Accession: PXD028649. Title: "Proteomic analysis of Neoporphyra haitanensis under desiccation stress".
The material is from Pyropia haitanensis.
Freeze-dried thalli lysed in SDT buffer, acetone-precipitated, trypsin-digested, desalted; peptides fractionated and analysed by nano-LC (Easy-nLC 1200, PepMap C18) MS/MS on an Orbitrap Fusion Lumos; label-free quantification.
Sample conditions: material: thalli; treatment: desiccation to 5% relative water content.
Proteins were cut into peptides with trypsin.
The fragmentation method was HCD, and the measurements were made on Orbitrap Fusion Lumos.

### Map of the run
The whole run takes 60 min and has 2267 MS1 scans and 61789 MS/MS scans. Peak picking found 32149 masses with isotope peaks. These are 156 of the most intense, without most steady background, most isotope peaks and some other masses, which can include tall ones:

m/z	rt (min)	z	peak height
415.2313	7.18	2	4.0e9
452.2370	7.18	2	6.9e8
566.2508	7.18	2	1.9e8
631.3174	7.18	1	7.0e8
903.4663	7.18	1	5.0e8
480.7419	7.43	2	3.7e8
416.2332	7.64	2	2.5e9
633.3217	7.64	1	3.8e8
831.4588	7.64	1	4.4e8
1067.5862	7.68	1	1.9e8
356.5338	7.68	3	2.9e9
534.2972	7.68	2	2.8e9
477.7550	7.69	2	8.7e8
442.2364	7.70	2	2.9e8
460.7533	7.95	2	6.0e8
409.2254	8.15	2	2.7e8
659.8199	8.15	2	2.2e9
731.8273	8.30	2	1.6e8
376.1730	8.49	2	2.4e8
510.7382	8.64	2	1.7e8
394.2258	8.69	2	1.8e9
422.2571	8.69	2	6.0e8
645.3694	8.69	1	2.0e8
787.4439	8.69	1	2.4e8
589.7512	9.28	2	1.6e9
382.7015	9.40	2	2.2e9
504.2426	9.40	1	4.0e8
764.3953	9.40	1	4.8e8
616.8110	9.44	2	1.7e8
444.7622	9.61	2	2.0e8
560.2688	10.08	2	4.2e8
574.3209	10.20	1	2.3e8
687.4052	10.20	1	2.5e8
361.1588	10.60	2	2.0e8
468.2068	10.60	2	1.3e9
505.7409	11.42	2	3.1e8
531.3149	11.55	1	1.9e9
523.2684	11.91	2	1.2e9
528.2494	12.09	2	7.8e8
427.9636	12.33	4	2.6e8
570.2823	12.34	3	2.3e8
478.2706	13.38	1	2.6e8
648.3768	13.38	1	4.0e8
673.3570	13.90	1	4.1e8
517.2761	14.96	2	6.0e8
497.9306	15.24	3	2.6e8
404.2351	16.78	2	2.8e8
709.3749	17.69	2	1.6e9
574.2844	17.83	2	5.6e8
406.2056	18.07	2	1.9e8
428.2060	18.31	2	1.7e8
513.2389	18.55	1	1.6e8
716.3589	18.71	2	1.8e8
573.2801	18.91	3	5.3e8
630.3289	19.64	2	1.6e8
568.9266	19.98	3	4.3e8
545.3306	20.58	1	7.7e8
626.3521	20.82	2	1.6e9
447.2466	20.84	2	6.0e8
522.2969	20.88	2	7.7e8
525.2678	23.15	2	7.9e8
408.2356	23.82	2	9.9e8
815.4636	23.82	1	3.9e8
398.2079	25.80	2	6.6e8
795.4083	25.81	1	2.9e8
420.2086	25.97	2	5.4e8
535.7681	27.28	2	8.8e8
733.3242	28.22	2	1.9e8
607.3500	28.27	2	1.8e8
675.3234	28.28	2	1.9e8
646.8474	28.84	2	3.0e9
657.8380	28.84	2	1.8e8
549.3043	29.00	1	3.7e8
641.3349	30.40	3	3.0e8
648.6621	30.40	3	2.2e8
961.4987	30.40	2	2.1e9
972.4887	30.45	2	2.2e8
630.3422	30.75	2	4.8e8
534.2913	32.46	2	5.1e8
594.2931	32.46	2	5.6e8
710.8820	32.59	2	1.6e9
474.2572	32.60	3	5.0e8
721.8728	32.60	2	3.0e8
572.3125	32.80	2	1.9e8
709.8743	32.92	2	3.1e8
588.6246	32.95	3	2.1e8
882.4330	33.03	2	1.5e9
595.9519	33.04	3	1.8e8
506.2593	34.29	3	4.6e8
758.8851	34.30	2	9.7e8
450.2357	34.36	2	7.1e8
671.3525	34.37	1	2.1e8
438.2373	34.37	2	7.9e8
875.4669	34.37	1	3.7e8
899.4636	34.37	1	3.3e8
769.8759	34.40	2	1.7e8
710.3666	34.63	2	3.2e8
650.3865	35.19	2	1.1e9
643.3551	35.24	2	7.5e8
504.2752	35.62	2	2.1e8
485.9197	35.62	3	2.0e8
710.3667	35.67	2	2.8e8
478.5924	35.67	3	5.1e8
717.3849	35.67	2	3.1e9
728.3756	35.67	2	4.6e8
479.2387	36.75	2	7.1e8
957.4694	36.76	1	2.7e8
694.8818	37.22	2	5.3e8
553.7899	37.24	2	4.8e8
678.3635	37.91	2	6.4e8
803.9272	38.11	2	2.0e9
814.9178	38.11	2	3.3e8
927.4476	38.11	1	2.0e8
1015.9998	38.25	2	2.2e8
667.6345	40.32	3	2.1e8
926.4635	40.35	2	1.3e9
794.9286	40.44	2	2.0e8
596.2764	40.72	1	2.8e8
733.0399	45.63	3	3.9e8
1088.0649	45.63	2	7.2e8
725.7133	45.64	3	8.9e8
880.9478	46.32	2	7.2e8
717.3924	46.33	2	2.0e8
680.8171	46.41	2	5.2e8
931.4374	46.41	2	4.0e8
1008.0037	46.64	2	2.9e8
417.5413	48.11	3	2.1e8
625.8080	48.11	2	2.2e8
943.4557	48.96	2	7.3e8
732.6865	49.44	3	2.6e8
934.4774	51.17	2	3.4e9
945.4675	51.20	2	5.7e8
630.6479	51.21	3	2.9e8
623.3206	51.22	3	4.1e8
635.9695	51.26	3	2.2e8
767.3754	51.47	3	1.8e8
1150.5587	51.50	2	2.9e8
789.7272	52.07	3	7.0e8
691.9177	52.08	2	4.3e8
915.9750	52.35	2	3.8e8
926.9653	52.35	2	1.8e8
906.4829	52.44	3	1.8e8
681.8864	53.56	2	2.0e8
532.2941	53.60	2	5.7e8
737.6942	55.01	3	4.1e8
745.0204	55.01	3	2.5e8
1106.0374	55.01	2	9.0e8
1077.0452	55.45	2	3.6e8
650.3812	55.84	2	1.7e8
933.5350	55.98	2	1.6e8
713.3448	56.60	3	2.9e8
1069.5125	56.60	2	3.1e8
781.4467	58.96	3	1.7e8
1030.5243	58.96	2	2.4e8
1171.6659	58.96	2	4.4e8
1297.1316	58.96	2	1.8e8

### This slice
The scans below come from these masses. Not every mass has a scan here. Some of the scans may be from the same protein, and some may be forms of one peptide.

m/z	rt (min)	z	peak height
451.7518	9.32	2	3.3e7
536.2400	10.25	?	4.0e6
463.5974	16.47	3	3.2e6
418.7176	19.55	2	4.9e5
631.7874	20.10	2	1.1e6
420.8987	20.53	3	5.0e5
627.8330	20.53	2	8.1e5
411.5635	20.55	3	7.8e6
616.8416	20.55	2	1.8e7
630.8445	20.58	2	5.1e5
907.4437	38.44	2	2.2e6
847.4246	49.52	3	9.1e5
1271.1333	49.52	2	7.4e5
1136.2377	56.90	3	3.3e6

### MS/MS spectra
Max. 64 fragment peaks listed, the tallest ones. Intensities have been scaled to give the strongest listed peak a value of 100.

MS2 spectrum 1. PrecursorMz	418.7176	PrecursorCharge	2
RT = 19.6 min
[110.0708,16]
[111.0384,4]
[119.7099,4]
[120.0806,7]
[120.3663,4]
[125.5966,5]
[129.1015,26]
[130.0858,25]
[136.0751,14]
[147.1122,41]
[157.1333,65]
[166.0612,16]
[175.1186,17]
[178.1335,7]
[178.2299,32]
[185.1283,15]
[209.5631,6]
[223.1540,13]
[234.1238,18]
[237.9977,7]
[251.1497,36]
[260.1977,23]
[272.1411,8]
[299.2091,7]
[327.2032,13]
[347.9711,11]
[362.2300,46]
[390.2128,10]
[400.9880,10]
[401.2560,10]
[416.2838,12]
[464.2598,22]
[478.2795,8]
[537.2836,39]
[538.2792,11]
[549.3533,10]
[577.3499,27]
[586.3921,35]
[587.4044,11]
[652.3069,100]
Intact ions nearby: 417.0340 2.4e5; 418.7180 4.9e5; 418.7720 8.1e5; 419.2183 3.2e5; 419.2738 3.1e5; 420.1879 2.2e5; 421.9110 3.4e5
Peaks accounted for:
120.0806: immonium F
157.1333: a2+
175.1186: y1+
185.1283: b2+
390.2128: y3+
537.2836: y4+
652.3069: y5+
Best hit: ALDFTNR, weak
From: Uncharacterized protein (I4F81_005763, A0ACC3C083, Pyropia yezoensis), if the peptide is right

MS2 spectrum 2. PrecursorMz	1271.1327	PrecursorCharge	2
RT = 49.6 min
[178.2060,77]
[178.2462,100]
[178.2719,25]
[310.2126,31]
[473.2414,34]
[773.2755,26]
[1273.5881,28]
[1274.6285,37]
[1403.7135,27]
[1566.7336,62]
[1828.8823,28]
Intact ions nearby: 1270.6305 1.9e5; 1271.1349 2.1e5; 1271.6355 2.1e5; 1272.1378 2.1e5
Peaks accounted for:
310.2126: b3-H2O+
473.2414: y4+
1274.6285: y13+
1566.7336: y15+
1828.8823: y17+
Best hit: LTLAPDTYVYESGSGTLLADNPSR picked at isotope +1, weak
From: Uncharacterized protein (I4F81_005763, A0ACC3C083, Pyropia yezoensis), if the peptide is right

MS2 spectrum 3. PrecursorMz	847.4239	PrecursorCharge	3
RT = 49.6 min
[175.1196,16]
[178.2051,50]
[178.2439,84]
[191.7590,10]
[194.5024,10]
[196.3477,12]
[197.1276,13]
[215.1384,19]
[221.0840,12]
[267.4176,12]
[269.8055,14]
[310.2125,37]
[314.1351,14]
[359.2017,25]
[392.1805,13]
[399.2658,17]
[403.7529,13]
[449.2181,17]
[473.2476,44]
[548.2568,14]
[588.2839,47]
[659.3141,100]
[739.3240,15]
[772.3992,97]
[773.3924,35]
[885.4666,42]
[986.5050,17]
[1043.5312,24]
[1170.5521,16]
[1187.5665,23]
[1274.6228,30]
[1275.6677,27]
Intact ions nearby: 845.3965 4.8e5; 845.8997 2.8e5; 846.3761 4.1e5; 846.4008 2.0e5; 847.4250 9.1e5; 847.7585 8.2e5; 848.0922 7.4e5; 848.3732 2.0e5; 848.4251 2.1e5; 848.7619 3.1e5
Peaks accounted for:
175.1196: y1+
197.1276: b2-H2O+
215.1384: b2+
310.2125: b3-H2O+
314.1351: PDT internal
359.2017: y3+
392.1805: VYE internal
399.2658: b4+
473.2476: y4+
588.2839: y5+
659.3141: y6+
772.3992: y7+
885.4666: y8+
1043.5312: y10+
1170.5521: y12-NH3+
1274.6228: y13+
Best hit: LTLAPDTYVYESGSGTLLADNPSR, strong
From: Uncharacterized protein (I4F81_005763, A0ACC3C083, Pyropia yezoensis)

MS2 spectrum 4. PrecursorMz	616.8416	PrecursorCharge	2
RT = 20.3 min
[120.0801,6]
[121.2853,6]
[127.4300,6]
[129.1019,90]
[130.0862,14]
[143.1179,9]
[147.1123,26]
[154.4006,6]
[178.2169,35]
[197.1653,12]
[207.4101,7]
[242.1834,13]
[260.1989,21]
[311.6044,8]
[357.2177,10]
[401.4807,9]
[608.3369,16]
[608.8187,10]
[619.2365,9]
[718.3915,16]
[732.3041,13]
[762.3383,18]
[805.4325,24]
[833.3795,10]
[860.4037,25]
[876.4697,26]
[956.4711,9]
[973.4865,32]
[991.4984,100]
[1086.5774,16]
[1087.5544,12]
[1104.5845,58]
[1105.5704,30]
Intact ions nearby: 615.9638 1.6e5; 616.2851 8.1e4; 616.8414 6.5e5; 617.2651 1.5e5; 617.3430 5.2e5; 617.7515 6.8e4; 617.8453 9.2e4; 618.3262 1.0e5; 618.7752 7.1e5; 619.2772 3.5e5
Peaks accounted for:
129.1019: y1-H2O+
130.0862: y1-NH3+
147.1123: y1+
242.1834: b2+
260.1989: y2+
357.2177: b3+
608.3369: prec-NH3++
718.3915: y6+
805.4325: y7+
860.4037: b8+
876.4697: y8+
956.4711: b9-NH3+
973.4865: b9+
991.4984: y9+
1086.5774: b10+
1087.5544: y10-NH3+
1104.5845: y10+
Best hit: KLDASSEELLK, very strong
From: ATP synthase subunit alpha, chloroplastic (atpA, M9PQN6, Pyropia haitanensis)

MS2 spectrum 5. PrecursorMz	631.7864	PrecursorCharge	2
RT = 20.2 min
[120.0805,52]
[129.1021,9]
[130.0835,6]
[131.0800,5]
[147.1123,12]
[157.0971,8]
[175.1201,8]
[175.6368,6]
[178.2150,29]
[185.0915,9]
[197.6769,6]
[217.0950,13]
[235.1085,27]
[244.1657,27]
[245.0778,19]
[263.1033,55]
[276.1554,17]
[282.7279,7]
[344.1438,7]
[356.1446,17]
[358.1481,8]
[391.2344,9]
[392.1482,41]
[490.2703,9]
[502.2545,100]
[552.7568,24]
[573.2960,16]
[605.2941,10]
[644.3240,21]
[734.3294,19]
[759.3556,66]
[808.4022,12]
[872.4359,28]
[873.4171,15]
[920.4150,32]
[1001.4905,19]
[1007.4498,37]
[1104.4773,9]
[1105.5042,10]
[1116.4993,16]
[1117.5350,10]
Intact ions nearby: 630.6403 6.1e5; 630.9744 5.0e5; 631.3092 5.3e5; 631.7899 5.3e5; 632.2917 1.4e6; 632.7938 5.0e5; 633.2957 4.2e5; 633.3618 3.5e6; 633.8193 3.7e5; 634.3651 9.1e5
Peaks accounted for:
131.0800: a2+
175.1201: y1+
490.2703: y4+
552.7568: y9++
605.2941: y5+
734.3294: y6+
920.4150: y7+
1007.4498: y8+
Best hit: ASPSWEDESVR, very strong
From: Uncharacterized protein (I4F81_011856, A0ACC3CHK4, Pyropia yezoensis)

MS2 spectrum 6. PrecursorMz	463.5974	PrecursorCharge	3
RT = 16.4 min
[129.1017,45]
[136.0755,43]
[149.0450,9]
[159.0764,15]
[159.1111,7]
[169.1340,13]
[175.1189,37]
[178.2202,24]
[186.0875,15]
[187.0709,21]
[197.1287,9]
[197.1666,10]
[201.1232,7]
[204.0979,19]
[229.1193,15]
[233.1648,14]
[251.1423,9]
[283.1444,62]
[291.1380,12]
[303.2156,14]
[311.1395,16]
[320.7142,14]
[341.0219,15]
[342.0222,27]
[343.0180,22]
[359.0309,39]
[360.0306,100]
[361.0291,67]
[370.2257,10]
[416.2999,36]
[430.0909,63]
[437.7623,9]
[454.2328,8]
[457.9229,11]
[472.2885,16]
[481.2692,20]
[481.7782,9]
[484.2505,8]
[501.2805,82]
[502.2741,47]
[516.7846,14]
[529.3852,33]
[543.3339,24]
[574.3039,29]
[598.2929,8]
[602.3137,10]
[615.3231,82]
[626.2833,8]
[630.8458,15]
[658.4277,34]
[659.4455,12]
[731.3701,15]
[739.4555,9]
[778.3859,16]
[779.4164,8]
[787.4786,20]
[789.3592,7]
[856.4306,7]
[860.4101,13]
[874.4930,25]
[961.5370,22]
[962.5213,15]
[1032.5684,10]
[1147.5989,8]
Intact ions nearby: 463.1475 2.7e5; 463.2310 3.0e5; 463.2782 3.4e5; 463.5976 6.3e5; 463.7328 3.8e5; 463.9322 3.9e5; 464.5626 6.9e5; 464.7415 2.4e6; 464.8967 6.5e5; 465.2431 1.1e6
Compared with scan 4, this peptide measures about 156.10 Da heavier. Shared peaks include that scan's b8+. Shifted by that mass: that scan's y1+ to 303.2156 (y2+ here), y2+ to 416.2999 (y3+ here), y6+ to 874.4930 (y7+ here), y7+ to 961.5370 (y8+ here), y8+ to 1032.5684 (y9+ here).
Peaks accounted for:
175.1189: y1+
303.2156: y2+
320.7142: y5-H2O++
416.2999: y3+
457.9229: prec-NH3+++
481.2692: y8++
516.7846: y9++
529.3852: y4+
574.3039: y10++
602.3137: b6+
630.8458: y11++
658.4277: y5+
731.3701: b7+
787.4786: y6+
860.4101: b8+
874.4930: y7+
961.5370: y8+
1032.5684: y9+
1147.5989: y10+
Best hit: KLDASSEELLKR, very strong
From: ATP synthase subunit alpha, chloroplastic (atpA, M9PQN6, Pyropia haitanensis)

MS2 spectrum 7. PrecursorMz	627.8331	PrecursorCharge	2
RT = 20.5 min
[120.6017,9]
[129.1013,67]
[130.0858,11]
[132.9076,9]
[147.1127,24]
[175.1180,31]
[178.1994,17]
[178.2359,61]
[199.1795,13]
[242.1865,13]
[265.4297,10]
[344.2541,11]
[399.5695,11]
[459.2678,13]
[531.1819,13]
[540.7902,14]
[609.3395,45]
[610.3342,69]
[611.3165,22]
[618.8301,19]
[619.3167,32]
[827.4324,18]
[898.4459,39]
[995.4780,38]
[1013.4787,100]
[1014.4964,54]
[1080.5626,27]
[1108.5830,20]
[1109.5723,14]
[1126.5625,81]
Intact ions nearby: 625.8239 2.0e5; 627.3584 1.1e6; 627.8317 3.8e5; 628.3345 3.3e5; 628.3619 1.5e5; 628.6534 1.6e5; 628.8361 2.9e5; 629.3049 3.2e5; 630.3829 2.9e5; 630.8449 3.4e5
Relative to scan 4, the neutral mass is about 21.98 Da heavier. The peaks in common include scan 4's b2+ and y1+. Moved by the same mass: scan 4's b9+ to 995.4780, y8+ to 898.4459, y9+ to 1013.4787, y10+ to 1126.5625.
Peaks accounted for:
129.1013: y1-H2O+
130.0858: y1-NH3+
147.1127: y1+
242.1865: b2+
618.8301: prec-H2O++
619.3167: prec-NH3++
898.4459: y8+
995.4780: b9+
1013.4787: y9+
1126.5625: y10+
Best hit: KLDASSEELLK with a sodium ion in place of a proton (+21.982 Da) (unlocalised), strong
From: ATP synthase subunit alpha, chloroplastic (atpA, M9PQN6, Pyropia haitanensis)

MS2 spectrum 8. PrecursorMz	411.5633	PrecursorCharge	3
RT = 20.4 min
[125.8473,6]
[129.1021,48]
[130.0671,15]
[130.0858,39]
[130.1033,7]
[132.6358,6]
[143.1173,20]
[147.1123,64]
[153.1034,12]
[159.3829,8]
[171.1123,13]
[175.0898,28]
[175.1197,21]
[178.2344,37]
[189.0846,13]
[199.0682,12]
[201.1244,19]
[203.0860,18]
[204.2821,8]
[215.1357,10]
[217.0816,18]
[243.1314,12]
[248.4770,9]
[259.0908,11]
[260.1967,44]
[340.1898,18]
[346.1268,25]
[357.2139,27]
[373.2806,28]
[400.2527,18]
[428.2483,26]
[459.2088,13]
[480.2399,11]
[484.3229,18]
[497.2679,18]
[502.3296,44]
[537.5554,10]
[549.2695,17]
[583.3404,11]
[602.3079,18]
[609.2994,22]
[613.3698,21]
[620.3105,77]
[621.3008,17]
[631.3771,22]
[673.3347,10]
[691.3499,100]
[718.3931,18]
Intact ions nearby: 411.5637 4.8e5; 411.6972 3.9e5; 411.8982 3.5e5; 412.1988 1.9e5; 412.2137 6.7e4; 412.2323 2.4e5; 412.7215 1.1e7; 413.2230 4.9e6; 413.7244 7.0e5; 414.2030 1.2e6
The same neutral mass as scan 4, in a different charge state and at about the same time. Shared peaks include that scan's b3+, y1+, y2+ and y6+.
Peaks accounted for:
129.1021: y1-H2O+
130.0858: y1-NH3+
147.1123: y1+
260.1967: y2+
340.1898: b3-NH3+
346.1268: SEE internal
357.2139: b3+
373.2806: y3+
400.2527: a4+
428.2483: b4+
459.2088: SEEL internal
497.2679: b5-H2O+
502.3296: y4+
602.3079: b6+
631.3771: y5+
718.3931: y6+
Best hit: KLDASSEELLK, very strong
From: ATP synthase subunit alpha, chloroplastic (atpA, M9PQN6, Pyropia haitanensis)

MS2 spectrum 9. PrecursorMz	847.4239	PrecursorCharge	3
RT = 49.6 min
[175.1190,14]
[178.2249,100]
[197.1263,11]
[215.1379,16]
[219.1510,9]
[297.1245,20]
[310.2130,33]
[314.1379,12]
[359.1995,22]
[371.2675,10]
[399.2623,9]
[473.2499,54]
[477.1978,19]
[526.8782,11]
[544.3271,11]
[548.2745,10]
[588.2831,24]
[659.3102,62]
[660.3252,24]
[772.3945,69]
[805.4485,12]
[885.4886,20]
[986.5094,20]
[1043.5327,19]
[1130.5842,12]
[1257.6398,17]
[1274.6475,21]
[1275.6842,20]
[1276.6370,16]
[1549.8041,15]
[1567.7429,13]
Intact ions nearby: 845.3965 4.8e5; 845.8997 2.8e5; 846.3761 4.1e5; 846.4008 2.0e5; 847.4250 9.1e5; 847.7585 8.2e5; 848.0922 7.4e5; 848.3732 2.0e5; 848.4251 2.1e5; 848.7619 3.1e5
The same precursor as scan 3 and at about the same time. Shared peaks include scan 3's y1+, y3+, y4+, y5+, y6+, y7+, y10+ and y13+.
Peaks accounted for:
175.1190: y1+
197.1263: b2-H2O+
215.1379: b2+
310.2130: b3-H2O+
359.1995: y3+
371.2675: a4+
399.2623: b4+
473.2499: y4+
477.1978: PDTY internal
588.2831: y5+
659.3102: y6+
772.3945: y7+
885.4886: y8+
986.5094: y9+
1043.5327: y10+
1130.5842: y11+
1274.6475: y13+
Best hit: LTLAPDTYVYESGSGTLLADNPSR, very strong
From: Uncharacterized protein (I4F81_005763, A0ACC3C083, Pyropia yezoensis)

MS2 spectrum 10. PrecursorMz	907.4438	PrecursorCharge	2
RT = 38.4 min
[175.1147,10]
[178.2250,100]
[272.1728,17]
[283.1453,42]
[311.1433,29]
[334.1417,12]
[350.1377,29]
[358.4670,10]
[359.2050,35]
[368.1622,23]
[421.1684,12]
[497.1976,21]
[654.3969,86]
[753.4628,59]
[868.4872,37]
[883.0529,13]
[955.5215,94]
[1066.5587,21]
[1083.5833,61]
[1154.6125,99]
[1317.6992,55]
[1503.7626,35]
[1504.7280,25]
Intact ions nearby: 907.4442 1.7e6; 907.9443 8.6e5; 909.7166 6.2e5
Peaks accounted for:
272.1728: y2+
283.1453: a2+
311.1433: b2+
334.1417: FGE internal
350.1377: GEY internal
359.2050: y3+
368.1622: b3+
497.1976: b4+
654.3969: y6+
753.4628: y7+
868.4872: y8+
955.5215: y9+
1066.5587: y10-NH3+
1083.5833: y10+
1154.6125: y11+
1317.6992: y12+
1503.7626: y14+
Best hit: YFGEYAQSDVPVVSPR, very strong
From: Uncharacterized protein (I4F81_005763, A0ACC3C083, Pyropia yezoensis)

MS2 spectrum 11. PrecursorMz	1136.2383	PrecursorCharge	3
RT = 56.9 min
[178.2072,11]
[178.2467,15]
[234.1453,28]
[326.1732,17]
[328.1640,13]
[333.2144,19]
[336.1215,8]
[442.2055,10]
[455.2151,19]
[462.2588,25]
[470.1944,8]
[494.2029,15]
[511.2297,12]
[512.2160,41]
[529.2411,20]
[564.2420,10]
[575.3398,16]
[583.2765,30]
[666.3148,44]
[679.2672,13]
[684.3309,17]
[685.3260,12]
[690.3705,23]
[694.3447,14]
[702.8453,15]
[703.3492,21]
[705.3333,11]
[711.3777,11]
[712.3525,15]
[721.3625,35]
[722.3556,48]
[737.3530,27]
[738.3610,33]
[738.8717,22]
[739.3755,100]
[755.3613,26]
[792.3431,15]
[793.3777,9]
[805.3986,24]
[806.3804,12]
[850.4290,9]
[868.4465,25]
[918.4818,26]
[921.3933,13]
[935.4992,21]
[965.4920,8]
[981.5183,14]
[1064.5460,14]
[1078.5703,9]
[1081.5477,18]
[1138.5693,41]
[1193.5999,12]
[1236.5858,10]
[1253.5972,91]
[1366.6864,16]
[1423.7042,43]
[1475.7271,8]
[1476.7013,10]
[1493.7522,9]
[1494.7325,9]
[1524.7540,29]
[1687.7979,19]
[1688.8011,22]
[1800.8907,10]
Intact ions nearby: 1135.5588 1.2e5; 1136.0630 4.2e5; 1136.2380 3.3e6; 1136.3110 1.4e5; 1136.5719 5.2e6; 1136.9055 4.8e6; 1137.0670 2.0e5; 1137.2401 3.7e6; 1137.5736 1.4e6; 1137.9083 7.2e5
Peaks accounted for:
234.1453: y2+
326.1732: PVE internal
328.1640: b3+
333.2144: y3+
336.1215: N(deam)GY internal
442.2055: b4+
455.2151: PVEE internal
462.2588: y4+
511.2297: b5-H2O+
512.2160: b5-NH3+
529.2411: b5+
575.3398: y5+
583.2765: PVEEQ internal
690.3705: y6+
703.3492: y13-H2O++
711.3777: a7+
712.3525: y13++
721.3625: b7-H2O+
722.3556: b7-NH3+
739.3755: b7+
805.3986: y7+
918.4818: y8+
935.4992: b9+
1064.5460: b10+
1081.5477: y9+
1138.5693: y10+
1193.5999: b11+
1236.5858: y11-NH3+
1253.5972: y11+
1366.6864: y12+
1423.7042: y13+
1475.7271: b14-H2O+
1476.7013: b14-NH3+
1493.7522: b14+
1524.7540: y14+
1687.7979: y15+
1688.8011: y15+ M+1
1800.8907: y16+
Best hit: QAQNSPIPVEEQTAIIYTGIN(deam)GYLDDIEVSK, very strong
From: ATP synthase subunit alpha, chloroplastic (atpA, M9PQN6, Pyropia haitanensis)

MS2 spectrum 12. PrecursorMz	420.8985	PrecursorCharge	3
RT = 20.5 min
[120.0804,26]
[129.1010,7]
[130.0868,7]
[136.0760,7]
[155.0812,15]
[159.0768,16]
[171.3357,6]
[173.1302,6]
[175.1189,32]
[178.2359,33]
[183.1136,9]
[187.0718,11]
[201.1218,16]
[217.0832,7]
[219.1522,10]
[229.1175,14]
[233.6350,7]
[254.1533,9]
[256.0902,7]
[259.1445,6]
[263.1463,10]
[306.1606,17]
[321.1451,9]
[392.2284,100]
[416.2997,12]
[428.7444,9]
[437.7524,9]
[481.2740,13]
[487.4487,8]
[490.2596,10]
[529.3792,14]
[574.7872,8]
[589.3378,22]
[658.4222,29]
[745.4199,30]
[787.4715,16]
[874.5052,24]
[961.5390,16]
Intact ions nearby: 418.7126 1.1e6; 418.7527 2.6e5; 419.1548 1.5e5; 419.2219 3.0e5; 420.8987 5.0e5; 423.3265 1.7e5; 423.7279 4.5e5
Compared with scan 6, the neutral mass is about 128.10 Da lighter. Shared peaks include that scan's y1+, y3+, y4+, y5+, y6+, y7+, y8+ and y8++.
Peaks accounted for:
175.1189: y1+
201.1218: a2+
229.1175: b2+
416.2997: y3+
428.7444: y7-H2O++
437.7524: y7++
481.2740: y8++
529.3792: y4+
658.4222: y5+
787.4715: y6+
874.5052: y7+
961.5390: y8+
Best hit: LDASSEELLKR, very strong
From: ATP synthase subunit alpha, chloroplastic (atpA, M9PQN6, Pyropia haitanensis)

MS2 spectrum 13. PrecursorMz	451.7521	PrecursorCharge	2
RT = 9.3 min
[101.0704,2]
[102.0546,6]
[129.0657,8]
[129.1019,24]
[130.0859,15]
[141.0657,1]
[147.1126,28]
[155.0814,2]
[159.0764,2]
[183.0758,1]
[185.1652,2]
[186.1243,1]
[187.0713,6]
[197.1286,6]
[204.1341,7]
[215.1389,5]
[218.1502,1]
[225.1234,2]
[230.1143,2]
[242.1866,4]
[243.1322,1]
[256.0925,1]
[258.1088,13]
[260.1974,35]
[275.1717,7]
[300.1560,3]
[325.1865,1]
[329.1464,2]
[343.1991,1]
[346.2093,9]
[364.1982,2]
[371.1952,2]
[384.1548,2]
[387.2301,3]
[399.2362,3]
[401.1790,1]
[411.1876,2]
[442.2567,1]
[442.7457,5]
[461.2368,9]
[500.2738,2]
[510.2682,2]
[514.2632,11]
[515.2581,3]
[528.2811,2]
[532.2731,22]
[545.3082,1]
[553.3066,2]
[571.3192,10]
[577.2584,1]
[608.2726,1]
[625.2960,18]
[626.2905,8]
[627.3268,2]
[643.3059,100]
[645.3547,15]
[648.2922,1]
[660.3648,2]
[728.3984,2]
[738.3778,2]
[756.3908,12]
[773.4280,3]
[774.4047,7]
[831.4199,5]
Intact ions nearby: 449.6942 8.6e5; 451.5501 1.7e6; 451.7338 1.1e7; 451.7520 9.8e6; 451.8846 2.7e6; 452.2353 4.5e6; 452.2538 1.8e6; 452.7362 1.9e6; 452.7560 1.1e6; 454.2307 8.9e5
Peaks accounted for:
102.0546: a1+
129.1019: y1-H2O+
130.0859: y1-NH3+
147.1126: y1+
215.1389: a2+
225.1234: b2-H2O+
242.1866: y2-H2O+
243.1322: b2+
260.1974: y2+
387.2301: y6++
399.2362: b3+
401.1790: RED internal
442.7457: prec-H2O++
510.2682: b4-H2O+
514.2632: LRED internal
528.2811: b4+
625.2960: b5-H2O+
643.3059: b5+
660.3648: y5+
728.3984: a6+
738.3778: b6-H2O+
756.3908: b6+
Best hit: ELREDLK, very strong
From: ATP synthase subunit alpha, chloroplastic (atpA, M9PQN6, Pyropia haitanensis)

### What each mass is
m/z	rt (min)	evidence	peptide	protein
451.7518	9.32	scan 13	ELREDLK	atpA
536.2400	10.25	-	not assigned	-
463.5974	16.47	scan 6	KLDASSEELLKR	atpA
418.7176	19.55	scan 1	ALDFTNR (uncertain)	Uncharacterized protein (A0ACC3C083), if the peptide is right
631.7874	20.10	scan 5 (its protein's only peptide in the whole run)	ASPSWEDESVR	Uncharacterized protein (A0ACC3CHK4) (rests on one peptide)
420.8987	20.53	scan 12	LDASSEELLKR	atpA
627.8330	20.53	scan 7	KLDASSEELLK + a sodium ion in place of a proton (+21.982 Da) (site open)	atpA
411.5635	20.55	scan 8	KLDASSEELLK	atpA
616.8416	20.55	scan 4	KLDASSEELLK	atpA
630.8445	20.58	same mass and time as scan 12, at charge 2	LDASSEELLKR	atpA
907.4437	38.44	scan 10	YFGEYAQSDVPVVSPR	Uncharacterized protein (A0ACC3C083)
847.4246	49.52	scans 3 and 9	LTLAPDTYVYESGSGTLLADNPSR	Uncharacterized protein (A0ACC3C083)
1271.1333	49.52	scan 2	LTLAPDTYVYESGSGTLLADNPSR picked at isotope +1 (uncertain)	Uncharacterized protein (A0ACC3C083), if the peptide is right
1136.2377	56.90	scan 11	QAQNSPIPVEEQTAIIYTGIN(deam)GYLDDIEVSK	atpA

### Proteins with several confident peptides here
- Scans 3, 9 and 10: 2 peptides of Uncharacterized protein (I4F81_005763, A0ACC3C083, Pyropia yezoensis). These scans cover residues 127-142 and 256-279 of its 328 residues. Scans 1 and 2 may belong here too.
- Scans 4, 6, 7, 8, 11, 12 and 13: 5 peptides of ATP synthase subunit alpha, chloroplastic (atpA, M9PQN6, Pyropia haitanensis). These scans cover residues 423-453, 460-466 and 481-492 of its 504 residues.